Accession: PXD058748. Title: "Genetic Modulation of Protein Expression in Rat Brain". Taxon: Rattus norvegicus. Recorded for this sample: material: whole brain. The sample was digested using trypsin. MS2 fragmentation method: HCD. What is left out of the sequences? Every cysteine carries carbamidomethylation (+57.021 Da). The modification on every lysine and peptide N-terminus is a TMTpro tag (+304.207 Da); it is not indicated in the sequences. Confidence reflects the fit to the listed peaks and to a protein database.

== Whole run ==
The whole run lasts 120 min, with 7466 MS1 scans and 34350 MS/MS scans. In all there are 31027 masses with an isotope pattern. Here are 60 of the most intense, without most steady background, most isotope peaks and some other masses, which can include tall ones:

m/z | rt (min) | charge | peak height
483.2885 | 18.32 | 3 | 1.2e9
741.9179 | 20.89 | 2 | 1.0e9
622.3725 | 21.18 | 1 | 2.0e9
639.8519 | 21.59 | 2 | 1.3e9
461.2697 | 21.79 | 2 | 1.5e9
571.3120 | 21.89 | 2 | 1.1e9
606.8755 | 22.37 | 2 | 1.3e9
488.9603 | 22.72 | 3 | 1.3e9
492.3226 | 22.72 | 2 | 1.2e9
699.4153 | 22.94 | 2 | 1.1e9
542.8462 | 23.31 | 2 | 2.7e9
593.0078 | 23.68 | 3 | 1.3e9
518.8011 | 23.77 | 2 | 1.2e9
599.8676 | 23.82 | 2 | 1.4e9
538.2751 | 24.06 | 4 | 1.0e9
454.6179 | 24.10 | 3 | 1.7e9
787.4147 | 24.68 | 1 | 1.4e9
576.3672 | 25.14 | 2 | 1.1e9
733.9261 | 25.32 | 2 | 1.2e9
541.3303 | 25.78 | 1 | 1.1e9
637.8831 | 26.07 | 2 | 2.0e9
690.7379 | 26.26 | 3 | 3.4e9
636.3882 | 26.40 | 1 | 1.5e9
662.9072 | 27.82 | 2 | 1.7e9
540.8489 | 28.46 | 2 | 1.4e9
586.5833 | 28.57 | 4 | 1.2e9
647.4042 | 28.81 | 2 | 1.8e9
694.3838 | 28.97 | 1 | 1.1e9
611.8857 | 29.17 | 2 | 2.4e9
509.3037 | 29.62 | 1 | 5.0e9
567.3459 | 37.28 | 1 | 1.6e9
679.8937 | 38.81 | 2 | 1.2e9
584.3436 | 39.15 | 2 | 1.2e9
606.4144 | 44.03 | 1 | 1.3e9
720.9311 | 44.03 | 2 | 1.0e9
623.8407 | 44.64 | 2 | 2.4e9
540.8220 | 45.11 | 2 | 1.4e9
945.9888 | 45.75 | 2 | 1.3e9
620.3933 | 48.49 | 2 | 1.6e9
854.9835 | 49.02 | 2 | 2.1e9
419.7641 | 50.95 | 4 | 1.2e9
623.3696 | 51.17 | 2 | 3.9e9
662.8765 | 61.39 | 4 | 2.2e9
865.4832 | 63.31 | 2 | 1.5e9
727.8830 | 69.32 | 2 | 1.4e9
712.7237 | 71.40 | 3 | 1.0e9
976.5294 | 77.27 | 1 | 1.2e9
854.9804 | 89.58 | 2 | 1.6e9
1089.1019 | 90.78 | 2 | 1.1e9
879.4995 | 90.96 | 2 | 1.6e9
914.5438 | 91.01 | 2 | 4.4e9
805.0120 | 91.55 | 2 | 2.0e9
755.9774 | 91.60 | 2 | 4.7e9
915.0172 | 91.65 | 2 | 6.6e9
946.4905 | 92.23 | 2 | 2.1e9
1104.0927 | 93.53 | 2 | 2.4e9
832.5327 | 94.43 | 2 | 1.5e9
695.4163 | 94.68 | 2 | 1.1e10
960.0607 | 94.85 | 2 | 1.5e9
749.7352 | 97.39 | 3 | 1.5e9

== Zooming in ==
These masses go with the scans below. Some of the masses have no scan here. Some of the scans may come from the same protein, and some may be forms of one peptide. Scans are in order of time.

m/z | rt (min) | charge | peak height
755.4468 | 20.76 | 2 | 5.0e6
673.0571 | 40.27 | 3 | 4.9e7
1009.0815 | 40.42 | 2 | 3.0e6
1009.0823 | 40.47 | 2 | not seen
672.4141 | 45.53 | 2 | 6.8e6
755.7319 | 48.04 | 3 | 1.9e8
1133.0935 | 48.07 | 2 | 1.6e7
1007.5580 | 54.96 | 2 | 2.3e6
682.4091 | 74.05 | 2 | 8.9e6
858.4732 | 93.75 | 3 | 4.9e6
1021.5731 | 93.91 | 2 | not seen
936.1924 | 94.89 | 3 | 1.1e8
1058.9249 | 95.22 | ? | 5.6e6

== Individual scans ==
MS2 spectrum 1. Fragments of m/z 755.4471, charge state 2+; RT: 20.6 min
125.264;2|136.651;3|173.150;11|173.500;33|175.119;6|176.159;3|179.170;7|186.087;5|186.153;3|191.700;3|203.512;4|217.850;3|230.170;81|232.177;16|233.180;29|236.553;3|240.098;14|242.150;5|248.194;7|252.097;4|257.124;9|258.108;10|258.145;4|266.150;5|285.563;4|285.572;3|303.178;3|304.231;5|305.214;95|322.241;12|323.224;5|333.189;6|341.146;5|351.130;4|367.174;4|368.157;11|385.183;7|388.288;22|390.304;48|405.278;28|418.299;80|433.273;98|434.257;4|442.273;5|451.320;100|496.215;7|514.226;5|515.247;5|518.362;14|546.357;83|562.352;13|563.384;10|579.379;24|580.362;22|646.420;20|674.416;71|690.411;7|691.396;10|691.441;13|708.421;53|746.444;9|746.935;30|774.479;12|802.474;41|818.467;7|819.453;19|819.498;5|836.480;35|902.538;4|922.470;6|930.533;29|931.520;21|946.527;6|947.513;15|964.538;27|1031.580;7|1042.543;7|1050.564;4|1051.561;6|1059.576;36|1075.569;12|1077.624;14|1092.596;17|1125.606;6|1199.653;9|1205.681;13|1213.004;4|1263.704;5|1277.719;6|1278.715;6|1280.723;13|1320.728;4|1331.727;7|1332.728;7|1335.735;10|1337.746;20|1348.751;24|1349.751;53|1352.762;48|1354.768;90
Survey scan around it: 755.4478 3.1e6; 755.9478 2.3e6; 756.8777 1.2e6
Likeliest peptide: IQQQEQK
Estimated confidence: 99%
Other candidates: none
Source protein: Centrosomal protein 170 (Cep170, A0A0G2K315)
Annotated peaks:
240.10: internal-QE-H2O
257.12: internal-QQ
258.11: internal-QE
305.21: cleaved tag
385.18: internal-QQQ
390.30: a1
418.30: b1
451.32: y1
514.23: internal-QQQE
518.36: a2
546.36: b2
562.35: y2-NH3
579.38: y2
646.42: a3
674.42: b3
690.41: y3-H2O
691.40: y3-NH3
708.42: y3
746.44: parent-H2O^2
746.94: parent-NH3^2
774.48: a4
802.47: b4
818.47: y4-H2O
819.45: y4-NH3
836.48: y4
931.52: b5
946.53: y5-H2O
947.51: y5-NH3
964.54: y5
1031.58: a6
1042.54: b6-NH3
1059.58: b6
1075.57: y6-NH3
1092.60: y6

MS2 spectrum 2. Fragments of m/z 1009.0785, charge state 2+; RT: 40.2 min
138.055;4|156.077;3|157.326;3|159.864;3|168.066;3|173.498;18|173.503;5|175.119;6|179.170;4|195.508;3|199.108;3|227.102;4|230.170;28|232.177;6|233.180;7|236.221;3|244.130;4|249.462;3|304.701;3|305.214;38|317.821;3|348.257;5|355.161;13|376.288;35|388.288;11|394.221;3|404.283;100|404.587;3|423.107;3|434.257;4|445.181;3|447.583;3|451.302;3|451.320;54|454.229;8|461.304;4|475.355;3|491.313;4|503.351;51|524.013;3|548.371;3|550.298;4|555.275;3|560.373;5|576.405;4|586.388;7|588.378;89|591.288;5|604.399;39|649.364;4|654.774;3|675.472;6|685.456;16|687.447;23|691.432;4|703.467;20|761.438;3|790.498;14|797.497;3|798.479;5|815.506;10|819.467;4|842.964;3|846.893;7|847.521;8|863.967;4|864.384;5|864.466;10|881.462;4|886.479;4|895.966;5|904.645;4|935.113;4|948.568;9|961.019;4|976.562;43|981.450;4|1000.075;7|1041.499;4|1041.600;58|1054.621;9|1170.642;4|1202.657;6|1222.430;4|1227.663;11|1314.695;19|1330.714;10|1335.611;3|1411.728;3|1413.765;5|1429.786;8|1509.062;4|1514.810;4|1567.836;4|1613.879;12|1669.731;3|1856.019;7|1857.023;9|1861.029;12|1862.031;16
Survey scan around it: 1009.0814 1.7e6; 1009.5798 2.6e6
Likeliest peptide: VVTVSGEPEQVHK
Estimated confidence: 99%
Other candidates: none
Source protein: NOVA alternative splicing regulator 2 (Nova2, F1M4H5)
Annotated peaks:
199.11: internal-EP-CO
227.10: internal-EP
244.13: internal-VSG
305.21: cleaved tag
355.16: internal-PEQ
376.29: a1
404.28: b1
451.32: y1
454.23: internal-PEQV
475.36: a2
503.35: b2
576.41: a3
586.39: b3-H2O
588.38: y2
591.29: internal-PEQVH
604.40: b3
675.47: a4
685.46: b4-H2O
687.45: y3
703.47: b4
790.50: b5
797.50: y4-H2O
798.48: y4-NH3
815.51: y4
847.52: b6
948.57: a7
976.56: b7
1000.08: parent-H2O^2
1041.60: y6
1170.64: y7
1202.66: b9
1227.66: y8
1314.70: y9
1330.71: b10
1413.77: y10
1429.79: b11
1514.81: y11
1613.88: y12

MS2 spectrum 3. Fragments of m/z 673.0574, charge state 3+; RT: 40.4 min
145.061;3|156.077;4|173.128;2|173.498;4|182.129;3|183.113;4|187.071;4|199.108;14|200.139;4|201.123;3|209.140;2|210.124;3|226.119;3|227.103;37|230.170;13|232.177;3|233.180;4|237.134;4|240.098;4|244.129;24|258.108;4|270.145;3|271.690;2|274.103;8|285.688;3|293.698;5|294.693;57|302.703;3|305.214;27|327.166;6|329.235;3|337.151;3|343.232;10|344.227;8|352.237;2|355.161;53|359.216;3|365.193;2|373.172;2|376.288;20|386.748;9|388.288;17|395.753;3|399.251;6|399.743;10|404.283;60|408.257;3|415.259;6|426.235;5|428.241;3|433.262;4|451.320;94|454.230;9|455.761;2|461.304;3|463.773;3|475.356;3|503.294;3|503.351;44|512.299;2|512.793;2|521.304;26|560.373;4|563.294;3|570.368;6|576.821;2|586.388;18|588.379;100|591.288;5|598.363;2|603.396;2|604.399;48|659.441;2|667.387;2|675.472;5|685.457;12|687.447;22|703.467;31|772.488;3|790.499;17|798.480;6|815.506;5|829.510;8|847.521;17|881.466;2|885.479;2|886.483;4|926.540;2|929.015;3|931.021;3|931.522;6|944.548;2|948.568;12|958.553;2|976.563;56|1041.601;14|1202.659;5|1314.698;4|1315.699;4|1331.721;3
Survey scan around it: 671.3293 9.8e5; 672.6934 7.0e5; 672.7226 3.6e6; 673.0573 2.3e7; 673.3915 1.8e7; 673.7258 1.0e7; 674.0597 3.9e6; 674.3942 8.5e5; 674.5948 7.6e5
The same neutral mass as scan 2, at another charge and at about the same time. Recurring here: that scan's b7, b9, y1, y2, y3, y4, y6 and y9.
Likeliest peptide: VVTVSGEPEQVHK
Estimated confidence: 99%
Other candidates: none
Source protein: NOVA alternative splicing regulator 2 (Nova2, F1M4H5)
Annotated peaks:
145.06: internal-SG
173.13: internal-VT-CO
183.11: internal-VT-H2O
187.07: internal-GE
199.11: internal-EP-CO
201.12: internal-VT
209.14: internal-VH-CO
226.12: internal-VSG-H2O
227.10: internal-EP
237.13: internal-VH
240.10: internal-EQ-H2O
244.13: internal-VSG
258.11: internal-EQ
274.10: internal-SGE
294.69: y2^2
305.21: cleaved tag
337.15: internal-PEQ-H2O
344.23: y3^2
355.16: internal-PEQ
365.19: internal-QVH
373.17: internal-VSGE
376.29: a1
399.74: y4-NH3^2
404.28: b1
408.26: y4^2
451.32: y1
454.23: internal-PEQV
463.77: y5-H2O^2
475.36: a2
503.35: b2
512.30: y6-H2O^2
512.79: y6-NH3^2
521.30: y6^2
570.37: y2-H2O
576.82: y7-H2O^2
586.39: b3-H2O
588.38: y2
591.29: internal-PEQVH
604.40: b3
667.39: parent-NH3^3
675.47: a4
685.46: b4-H2O
687.45: y3
703.47: b4
772.49: b5-H2O
790.50: b5
798.48: y4-NH3
815.51: y4
829.51: b6-H2O
847.52: b6
926.54: y5-H2O
944.55: y5
948.57: a7
958.55: b7-H2O
976.56: b7
1041.60: y6
1202.66: b9
1314.70: y9
1315.70: y9 iso1

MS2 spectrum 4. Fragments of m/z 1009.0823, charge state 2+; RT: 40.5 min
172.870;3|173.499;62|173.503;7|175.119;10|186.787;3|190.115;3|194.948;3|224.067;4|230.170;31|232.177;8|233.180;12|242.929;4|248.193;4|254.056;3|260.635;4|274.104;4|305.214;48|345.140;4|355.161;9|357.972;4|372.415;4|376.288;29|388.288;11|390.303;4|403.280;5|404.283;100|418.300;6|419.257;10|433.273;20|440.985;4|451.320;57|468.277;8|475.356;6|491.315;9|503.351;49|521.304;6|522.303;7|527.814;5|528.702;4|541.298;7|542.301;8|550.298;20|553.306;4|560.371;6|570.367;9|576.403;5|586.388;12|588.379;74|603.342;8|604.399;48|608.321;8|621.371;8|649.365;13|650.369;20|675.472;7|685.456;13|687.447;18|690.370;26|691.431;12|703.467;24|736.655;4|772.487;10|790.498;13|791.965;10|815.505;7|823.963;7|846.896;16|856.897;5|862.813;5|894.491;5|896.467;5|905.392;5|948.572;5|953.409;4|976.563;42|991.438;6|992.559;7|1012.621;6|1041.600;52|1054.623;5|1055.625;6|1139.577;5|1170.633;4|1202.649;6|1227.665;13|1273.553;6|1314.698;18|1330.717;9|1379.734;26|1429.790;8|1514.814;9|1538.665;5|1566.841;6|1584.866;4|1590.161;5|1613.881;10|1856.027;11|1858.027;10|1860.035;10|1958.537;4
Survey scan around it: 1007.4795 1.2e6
Same neutral mass as scan 3, in a different charge state and at about the same time. Shared peaks include that scan's b9, y1, y2, y3, y4, y6, y6^2 and y9.
Likeliest peptide: VVTVSGEPEQVHK
Estimated confidence: 99%
Other candidates: none
Source protein: NOVA alternative splicing regulator 2 (Nova2, F1M4H5)
Annotated peaks:
274.10: internal-SGE
305.21: cleaved tag
355.16: internal-PEQ
376.29: a1
404.28: b1
451.32: y1
475.36: a2
503.35: b2
521.30: y6^2
570.37: y2-H2O
576.40: a3
586.39: b3-H2O
588.38: y2
604.40: b3
675.47: a4
685.46: b4-H2O
687.45: y3
703.47: b4
772.49: b5-H2O
790.50: b5
815.51: y4
948.57: a7
976.56: b7
1041.60: y6
1170.63: y7
1202.65: b9
1227.67: y8
1314.70: y9
1330.72: b10
1429.79: b11
1514.81: y11
1566.84: b12
1613.88: y12

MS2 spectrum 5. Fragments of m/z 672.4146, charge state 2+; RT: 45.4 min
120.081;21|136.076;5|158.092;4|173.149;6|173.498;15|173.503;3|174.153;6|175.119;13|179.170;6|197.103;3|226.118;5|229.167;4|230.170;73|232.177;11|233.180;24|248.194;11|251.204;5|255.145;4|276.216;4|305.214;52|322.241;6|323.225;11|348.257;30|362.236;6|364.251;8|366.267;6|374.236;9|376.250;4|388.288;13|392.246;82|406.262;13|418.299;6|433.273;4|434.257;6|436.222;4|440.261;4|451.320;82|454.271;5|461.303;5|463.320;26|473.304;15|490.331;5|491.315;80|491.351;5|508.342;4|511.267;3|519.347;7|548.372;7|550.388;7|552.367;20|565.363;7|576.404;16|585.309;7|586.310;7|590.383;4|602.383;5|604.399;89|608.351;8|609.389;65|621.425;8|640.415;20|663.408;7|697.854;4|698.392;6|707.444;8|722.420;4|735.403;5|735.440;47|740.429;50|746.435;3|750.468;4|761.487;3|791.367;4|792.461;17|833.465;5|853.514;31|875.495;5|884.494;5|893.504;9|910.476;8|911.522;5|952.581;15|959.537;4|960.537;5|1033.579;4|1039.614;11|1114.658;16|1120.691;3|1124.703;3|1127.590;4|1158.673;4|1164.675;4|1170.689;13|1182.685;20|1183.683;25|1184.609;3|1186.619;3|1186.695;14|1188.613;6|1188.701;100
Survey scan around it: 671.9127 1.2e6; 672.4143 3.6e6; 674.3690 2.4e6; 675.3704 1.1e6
Likeliest peptide: SVLMGTK
Estimated confidence: 99%
Other candidates: none
Source protein: Perilipin 4 (Plin4, M0R7S5)
Annotated peaks:
305.21: cleaved tag
364.25: a1
392.25: b1
451.32: y1
463.32: a2
473.30: b2-H2O
491.32: b2
552.37: y2
576.40: a3
604.40: b3
609.39: y3
663.41: parent-H2O^2
707.44: a4
722.42: y4-H2O
735.44: b4
740.43: y4
792.46: b5
853.51: y5
875.50: b6-H2O
893.50: b6
952.58: y6

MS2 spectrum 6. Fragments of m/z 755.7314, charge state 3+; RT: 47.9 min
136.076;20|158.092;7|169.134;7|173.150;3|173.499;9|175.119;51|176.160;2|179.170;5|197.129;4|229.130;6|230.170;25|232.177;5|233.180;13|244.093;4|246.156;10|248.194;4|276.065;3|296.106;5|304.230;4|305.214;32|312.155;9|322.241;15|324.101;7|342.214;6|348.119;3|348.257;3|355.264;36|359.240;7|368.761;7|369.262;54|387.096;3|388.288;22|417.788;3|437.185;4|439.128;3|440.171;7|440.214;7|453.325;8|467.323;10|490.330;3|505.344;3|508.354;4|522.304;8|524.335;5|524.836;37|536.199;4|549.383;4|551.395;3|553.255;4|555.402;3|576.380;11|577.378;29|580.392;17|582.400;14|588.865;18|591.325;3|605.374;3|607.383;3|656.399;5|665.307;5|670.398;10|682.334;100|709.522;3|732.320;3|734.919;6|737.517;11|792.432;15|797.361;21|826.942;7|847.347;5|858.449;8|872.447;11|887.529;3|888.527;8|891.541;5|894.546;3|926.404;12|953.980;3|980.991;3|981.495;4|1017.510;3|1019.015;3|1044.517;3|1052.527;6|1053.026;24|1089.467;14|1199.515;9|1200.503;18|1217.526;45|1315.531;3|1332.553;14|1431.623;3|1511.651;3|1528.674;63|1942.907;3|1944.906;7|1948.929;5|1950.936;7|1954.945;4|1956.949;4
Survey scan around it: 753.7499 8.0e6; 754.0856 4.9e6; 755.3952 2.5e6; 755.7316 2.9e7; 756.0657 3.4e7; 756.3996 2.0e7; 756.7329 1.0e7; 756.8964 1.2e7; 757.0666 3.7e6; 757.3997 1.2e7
Likeliest peptide: KPVDQYEDCYLAR
Estimated confidence: 99%
Other candidates: none
Source protein: Serotransferrin (Tf, P12346)
Annotated peaks:
136.08: imm. Y
158.09: y1-NH3
169.13: internal-PV-CO
175.12: y1
197.13: internal-PV
229.13: y2-NH3
244.09: internal-DQ
246.16: y2
276.07: internal-DC
296.11: internal-CY-CO
305.21: cleaved tag
312.16: internal-PVD
324.10: internal-CY
342.21: y3-NH3
359.24: y3
369.26: b1^2
417.79: b2^2
437.19: internal-CYL
439.13: internal-DCY
440.21: internal-PVDQ
467.32: b3^2
522.30: y4
524.84: b4^2
536.20: internal-DQYE
588.87: b5^2
665.31: y5-NH3
670.40: b6^2
682.33: y5
709.52: a1
732.32: internal-PVDQYE
734.92: b7^2
737.52: b1
792.43: b8^2
797.36: y6
872.45: b9^2
926.40: y7
953.98: b10^2
1089.47: y8
1199.52: y9-H2O
1200.50: y9-NH3
1217.53: y9
1315.53: y10-NH3
1332.55: y10
1431.62: y11
1511.65: y12-NH3
1528.67: y12

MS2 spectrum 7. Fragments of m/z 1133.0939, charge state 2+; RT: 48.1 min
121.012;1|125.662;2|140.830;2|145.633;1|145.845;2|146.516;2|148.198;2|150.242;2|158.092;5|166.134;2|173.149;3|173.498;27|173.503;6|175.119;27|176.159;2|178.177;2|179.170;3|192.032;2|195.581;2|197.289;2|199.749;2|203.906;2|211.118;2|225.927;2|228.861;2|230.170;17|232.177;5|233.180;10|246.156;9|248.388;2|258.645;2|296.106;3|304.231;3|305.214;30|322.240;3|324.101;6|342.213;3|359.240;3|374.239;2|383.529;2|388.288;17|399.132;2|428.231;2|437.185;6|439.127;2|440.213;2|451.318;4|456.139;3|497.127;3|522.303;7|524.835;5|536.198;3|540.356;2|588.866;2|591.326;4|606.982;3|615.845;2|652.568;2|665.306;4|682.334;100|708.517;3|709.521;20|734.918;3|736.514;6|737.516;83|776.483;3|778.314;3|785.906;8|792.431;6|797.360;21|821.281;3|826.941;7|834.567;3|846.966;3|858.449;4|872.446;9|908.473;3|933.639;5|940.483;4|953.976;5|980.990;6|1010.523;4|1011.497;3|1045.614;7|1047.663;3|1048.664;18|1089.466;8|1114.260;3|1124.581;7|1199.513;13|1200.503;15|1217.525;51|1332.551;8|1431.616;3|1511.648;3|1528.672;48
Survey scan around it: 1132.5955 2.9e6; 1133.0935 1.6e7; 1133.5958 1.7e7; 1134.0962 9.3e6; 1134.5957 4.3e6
The same neutral mass as scan 6, at another charge and at about the same time. The peaks in common include that scan's y4, y5, y6, y8, y9, y10, y11 and y12.
Likeliest peptide: KPVDQYEDCYLAR
Estimated confidence: 99%
Other candidates: none
Source protein: Serotransferrin (Tf, P12346)
Annotated peaks:
158.09: y1-NH3
175.12: y1
246.16: y2
296.11: internal-CY-CO
305.21: cleaved tag
324.10: internal-CY
342.21: y3-NH3
359.24: y3
437.19: internal-CYL
439.13: internal-DCY
440.21: internal-PVDQ
522.30: y4
536.20: internal-DQYE
665.31: y5-NH3
682.33: y5
709.52: a1
734.92: b7^2
737.52: b1
792.43: b8^2
797.36: y6
834.57: b2
872.45: b9^2
933.64: b3
953.98: b10^2
1010.52: b11^2
1048.66: b4
1089.47: y8
1124.58: parent-NH3^2
1199.51: y9-H2O
1200.50: y9-NH3
1217.53: y9
1332.55: y10
1431.62: y11
1511.65: y12-NH3
1528.67: y12

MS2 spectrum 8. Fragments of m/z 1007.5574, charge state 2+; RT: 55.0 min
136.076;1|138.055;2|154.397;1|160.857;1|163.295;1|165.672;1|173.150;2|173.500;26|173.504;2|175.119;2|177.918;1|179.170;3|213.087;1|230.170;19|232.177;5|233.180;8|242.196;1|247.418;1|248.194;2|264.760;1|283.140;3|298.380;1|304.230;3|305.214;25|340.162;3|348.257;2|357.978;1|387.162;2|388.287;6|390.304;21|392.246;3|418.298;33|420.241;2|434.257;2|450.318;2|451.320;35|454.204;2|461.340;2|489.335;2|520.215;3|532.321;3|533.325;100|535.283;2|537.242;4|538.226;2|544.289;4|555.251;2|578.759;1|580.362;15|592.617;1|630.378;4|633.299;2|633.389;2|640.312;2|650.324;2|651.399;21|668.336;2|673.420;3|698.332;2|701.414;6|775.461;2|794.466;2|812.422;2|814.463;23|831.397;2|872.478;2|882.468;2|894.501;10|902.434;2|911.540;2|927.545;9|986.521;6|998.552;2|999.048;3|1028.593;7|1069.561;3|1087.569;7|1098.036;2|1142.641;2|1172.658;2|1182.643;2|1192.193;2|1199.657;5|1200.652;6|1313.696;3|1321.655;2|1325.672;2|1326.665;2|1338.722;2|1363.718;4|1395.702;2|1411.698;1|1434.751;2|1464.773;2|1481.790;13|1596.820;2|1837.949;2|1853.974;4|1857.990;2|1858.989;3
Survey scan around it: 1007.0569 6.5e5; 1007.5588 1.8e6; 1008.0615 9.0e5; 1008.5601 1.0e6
Likeliest peptide: IDPANGNTIYAEK
Estimated confidence: 99%
Other candidates: none
Source protein: RCG21088 (rCG_21088, A6KDI4)
Annotated peaks:
136.08: imm. Y
213.09: internal-DP
283.14: internal-PAN
305.21: cleaved tag
340.16: internal-PANG
387.16: internal-NGNT
390.30: a1
418.30: b1
451.32: y1
454.20: internal-PANGN
533.33: b2
555.25: internal-PANGNT
580.36: y2
630.38: b3
633.39: y3-H2O
651.40: y3
673.42: a4
701.41: b4
814.46: y4
872.48: b6
927.55: y5
986.52: b7
998.55: parent-H2O^2
999.05: parent-NH3^2
1028.59: y6
1069.56: b8-H2O
1087.57: b8
1142.64: y7
1172.66: a9
1182.64: b9-H2O
1199.66: y8
1200.65: b9
1313.70: y9
1363.72: b10
1434.75: b11
1464.77: y11-NH3
1481.79: y11
1596.82: y12

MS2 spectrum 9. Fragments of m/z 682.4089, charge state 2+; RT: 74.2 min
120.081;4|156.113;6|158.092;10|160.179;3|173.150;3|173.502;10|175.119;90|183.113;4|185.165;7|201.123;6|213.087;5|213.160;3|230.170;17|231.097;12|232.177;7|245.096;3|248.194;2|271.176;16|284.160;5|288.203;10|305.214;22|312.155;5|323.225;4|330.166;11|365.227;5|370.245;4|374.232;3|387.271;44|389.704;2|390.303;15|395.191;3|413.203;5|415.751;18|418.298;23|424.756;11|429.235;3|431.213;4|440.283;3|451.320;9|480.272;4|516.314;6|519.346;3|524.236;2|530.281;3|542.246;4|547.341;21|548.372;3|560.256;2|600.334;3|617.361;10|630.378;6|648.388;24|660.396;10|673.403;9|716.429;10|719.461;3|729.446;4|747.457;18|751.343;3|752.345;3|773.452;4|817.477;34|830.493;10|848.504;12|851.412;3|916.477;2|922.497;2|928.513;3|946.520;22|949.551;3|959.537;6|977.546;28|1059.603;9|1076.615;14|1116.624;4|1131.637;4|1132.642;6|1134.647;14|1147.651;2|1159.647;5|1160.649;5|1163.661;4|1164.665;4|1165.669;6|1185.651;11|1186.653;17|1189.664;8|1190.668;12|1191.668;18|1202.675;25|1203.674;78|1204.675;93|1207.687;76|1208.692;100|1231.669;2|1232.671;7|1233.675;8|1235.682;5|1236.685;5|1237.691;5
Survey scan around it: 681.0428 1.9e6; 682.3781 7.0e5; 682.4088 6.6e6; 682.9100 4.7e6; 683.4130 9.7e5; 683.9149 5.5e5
Likeliest peptide: LETVTEVIR
Estimated confidence: 99%
Other candidates: none
Source protein: Jouberin (Ahi1, Q6DTM3)
Annotated peaks:
158.09: y1-NH3
175.12: y1
271.18: y2-NH3
288.20: y2
305.21: cleaved tag
312.16: internal-ETV-H2O
330.17: internal-ETV
370.25: y3-NH3
387.27: y3
390.30: a1
418.30: b1
429.24: internal-VTEV
431.21: internal-ETVT
516.31: y4
519.35: a2
547.34: b2
600.33: y5-NH3
617.36: y5
630.38: b3-H2O
648.39: b3
673.40: parent-H2O^2
716.43: y6
719.46: a4
729.45: b4-H2O
747.46: b4
817.48: y7
830.49: b5-H2O
848.50: b5
928.51: y8-H2O
946.52: y8
949.55: a6
959.54: b6-H2O
977.55: b6
1076.62: b7

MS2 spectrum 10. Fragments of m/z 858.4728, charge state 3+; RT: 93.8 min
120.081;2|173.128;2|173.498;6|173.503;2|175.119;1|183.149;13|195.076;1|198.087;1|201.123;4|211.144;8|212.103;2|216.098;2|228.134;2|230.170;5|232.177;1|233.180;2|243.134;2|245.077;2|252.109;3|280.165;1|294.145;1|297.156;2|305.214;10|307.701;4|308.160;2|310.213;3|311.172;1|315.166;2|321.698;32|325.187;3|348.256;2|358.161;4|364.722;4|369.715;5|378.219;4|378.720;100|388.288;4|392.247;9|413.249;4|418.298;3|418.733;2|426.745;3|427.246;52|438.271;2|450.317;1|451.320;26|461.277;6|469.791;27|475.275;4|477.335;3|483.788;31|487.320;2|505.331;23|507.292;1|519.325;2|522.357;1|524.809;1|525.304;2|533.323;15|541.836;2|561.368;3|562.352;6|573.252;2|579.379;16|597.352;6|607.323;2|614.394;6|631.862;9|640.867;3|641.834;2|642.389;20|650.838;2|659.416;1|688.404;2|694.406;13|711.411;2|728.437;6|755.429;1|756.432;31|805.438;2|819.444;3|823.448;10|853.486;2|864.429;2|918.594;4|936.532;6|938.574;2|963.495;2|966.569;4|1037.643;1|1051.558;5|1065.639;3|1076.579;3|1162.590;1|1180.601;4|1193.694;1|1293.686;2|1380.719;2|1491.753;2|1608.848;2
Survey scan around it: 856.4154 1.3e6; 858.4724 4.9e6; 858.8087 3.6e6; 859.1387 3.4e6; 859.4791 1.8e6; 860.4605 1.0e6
Likeliest peptide: SLHNPIVQSLEDLEDQK
Estimated confidence: 99%
Other candidates: none
Source protein: Kazrin (Kazn, Q5FWS6)
Annotated peaks:
173.13: internal-SL-CO
183.15: internal-PI-CO
198.09: internal-QS-H2O
201.12: internal-SL
211.14: internal-PI
212.10: internal-NP
216.10: internal-QS
228.13: internal-VQ
243.13: internal-LE
245.08: internal-ED
252.11: internal-HN
297.16: internal-VQS-H2O
305.21: cleaved tag
310.21: internal-PIV
315.17: internal-VQS
321.70: b3^2
325.19: internal-NPI
358.16: internal-LED
369.72: b4-H2O^2
378.72: b4^2
392.25: b1
418.73: b5-NH3^2
427.25: b5^2
438.27: internal-PIVQ
451.32: y1
475.28: b6-NH3^2
477.34: a2
483.79: b6^2
487.32: b2-H2O
505.33: b2
524.81: b7-NH3^2
525.30: internal-PIVQS
533.32: b7^2
561.37: y2-H2O
562.35: y2-NH3
579.38: y2
597.35: b8^2
614.39: a3
631.86: b9-H2O^2
640.87: b9^2
642.39: b3
688.40: b10-H2O^2
694.41: y3
728.44: a4
756.43: b4
805.44: y4-H2O
819.44: b12^2
823.45: y4
853.49: b5
936.53: y5
938.57: a6
966.57: b6
1037.64: a7
1051.56: y6
1065.64: b7
1162.59: y7-H2O
1180.60: y7
1193.69: b8
1293.69: y8
1380.72: y9
1491.75: y10-NH3

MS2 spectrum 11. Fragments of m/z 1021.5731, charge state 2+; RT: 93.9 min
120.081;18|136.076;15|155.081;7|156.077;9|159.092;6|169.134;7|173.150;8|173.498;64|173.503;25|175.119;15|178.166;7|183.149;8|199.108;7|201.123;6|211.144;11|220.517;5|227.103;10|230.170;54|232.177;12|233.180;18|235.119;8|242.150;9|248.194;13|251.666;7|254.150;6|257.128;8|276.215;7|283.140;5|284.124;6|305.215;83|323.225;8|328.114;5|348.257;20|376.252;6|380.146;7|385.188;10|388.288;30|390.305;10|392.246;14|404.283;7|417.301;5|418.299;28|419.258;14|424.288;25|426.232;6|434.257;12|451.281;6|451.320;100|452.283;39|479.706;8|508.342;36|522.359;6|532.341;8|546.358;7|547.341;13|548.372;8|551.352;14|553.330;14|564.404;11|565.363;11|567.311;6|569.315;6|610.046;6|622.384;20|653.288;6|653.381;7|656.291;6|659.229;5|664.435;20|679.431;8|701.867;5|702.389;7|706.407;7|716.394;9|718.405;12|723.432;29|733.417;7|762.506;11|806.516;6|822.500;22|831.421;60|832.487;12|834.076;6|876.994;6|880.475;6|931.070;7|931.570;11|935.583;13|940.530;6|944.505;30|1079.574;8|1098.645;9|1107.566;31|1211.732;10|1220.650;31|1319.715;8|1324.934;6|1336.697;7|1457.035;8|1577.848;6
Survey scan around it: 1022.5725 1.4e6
Likeliest peptide: FTYDLYLVTNGK
Estimated confidence: 99%
Other candidates: none
Source protein: Glutamate receptor ionotropic, NMDA 2B (Grin2b, Q00960) (or a close relative)
Annotated peaks:
120.08: imm. F
136.08: imm. Y
305.22: cleaved tag
380.15: internal-TYD
424.29: a1
451.32: y1
452.28: b1
508.34: y2
553.33: b2
622.38: y3
706.41: y4-NH3
716.39: b3
723.43: y4
822.50: y5
831.42: b4
935.58: y6
944.51: b5
1079.57: a6
1098.65: y7
1107.57: b6
1211.73: y8
1220.65: b7
1319.72: b8

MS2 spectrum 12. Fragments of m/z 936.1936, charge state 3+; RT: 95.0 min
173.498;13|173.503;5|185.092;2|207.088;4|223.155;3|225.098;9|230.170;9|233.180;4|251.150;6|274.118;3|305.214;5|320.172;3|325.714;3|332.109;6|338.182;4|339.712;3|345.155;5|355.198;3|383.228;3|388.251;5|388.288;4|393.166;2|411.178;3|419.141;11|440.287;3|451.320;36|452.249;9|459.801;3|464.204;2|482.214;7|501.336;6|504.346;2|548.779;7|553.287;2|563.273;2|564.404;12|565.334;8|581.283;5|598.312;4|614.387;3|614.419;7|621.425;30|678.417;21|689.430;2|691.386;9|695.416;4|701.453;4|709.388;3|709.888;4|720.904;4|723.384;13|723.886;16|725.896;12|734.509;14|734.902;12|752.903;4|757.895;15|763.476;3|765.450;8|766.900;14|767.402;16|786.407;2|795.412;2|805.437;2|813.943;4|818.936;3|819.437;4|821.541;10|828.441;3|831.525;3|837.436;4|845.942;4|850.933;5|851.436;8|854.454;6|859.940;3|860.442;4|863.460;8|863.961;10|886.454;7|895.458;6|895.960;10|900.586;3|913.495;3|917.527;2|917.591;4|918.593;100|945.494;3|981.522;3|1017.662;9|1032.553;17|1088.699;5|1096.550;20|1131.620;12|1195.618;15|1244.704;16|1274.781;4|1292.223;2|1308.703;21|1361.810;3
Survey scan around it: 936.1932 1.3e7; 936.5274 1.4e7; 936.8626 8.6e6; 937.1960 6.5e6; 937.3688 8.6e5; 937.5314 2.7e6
Likeliest peptide: M[Oxidation]LISSEDVLHSWAVPSLGLK
Estimated confidence: 99%
Other candidates: none
Source protein: Cytochrome c oxidase subunit 2 (Mt-co2, P00406)
Annotated peaks:
185.09: internal-PS
207.09: internal-HS-H2O
223.16: internal-LH-CO
225.10: internal-HS
251.15: internal-LH
274.12: internal-SW
305.21: cleaved tag
320.17: internal-LHS-H2O
332.11: internal-SED
338.18: internal-LHS
345.16: internal-SWA
355.20: internal-AVPS
393.17: internal-HSW-H2O
411.18: internal-HSW
419.14: internal-SSED
451.32: y1
452.25: b1
459.80: y6^2
482.21: internal-HSWA
501.34: b2-CH4SO
564.40: y2
565.33: b2
614.42: b3-CH4SO
621.43: y3
678.42: b3
701.45: b4-CH4SO
723.38: b10^2
723.89: b10^2 iso1
734.51: y4
757.90: b11-H2O^2
765.45: b4
766.90: b11^2
767.40: b11^2 iso1
821.54: y5
850.93: b12-H2O^2
851.44: b12-H2O^2 iso1
859.94: b12^2
860.44: b12^2 iso1
886.45: b13-H2O^2
895.46: b13^2
895.96: b13^2 iso1
900.59: y6-H2O
917.53: b6-CH4SO
918.59: y6
981.52: b6
1017.66: y7
1032.55: b7-CH4SO
1088.70: y8
1096.55: b7
1131.62: b8-CH4SO
1195.62: b8
1244.70: b9-CH4SO
1274.78: y9
1308.70: b9
1361.81: y10

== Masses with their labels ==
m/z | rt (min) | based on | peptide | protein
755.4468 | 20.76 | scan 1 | IQQQEQK | Cep170
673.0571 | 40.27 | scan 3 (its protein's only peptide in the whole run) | VVTVSGEPEQVHK | Nova2 (rests on one peptide)
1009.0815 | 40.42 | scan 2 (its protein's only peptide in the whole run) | VVTVSGEPEQVHK | Nova2 (rests on one peptide)
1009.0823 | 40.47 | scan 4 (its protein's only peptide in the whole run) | VVTVSGEPEQVHK | Nova2 (rests on one peptide)
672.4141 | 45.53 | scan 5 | SVLMGTK | Plin4
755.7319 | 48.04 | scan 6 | KPVDQYEDCYLAR | Tf
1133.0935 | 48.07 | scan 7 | KPVDQYEDCYLAR | Tf
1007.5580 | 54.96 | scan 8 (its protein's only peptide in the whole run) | IDPANGNTIYAEK | RCG21088 (A6KDI4) (rests on one peptide)
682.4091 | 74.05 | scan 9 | LETVTEVIR | Ahi1
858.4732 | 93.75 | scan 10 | SLHNPIVQSLEDLEDQK | Kazn
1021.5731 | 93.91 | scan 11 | FTYDLYLVTNGK | Grin2b (or a close relative)
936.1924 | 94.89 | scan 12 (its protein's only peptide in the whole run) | M[Oxidation]LISSEDVLHSWAVPSLGLK | Mt-co2 (rests on one peptide)
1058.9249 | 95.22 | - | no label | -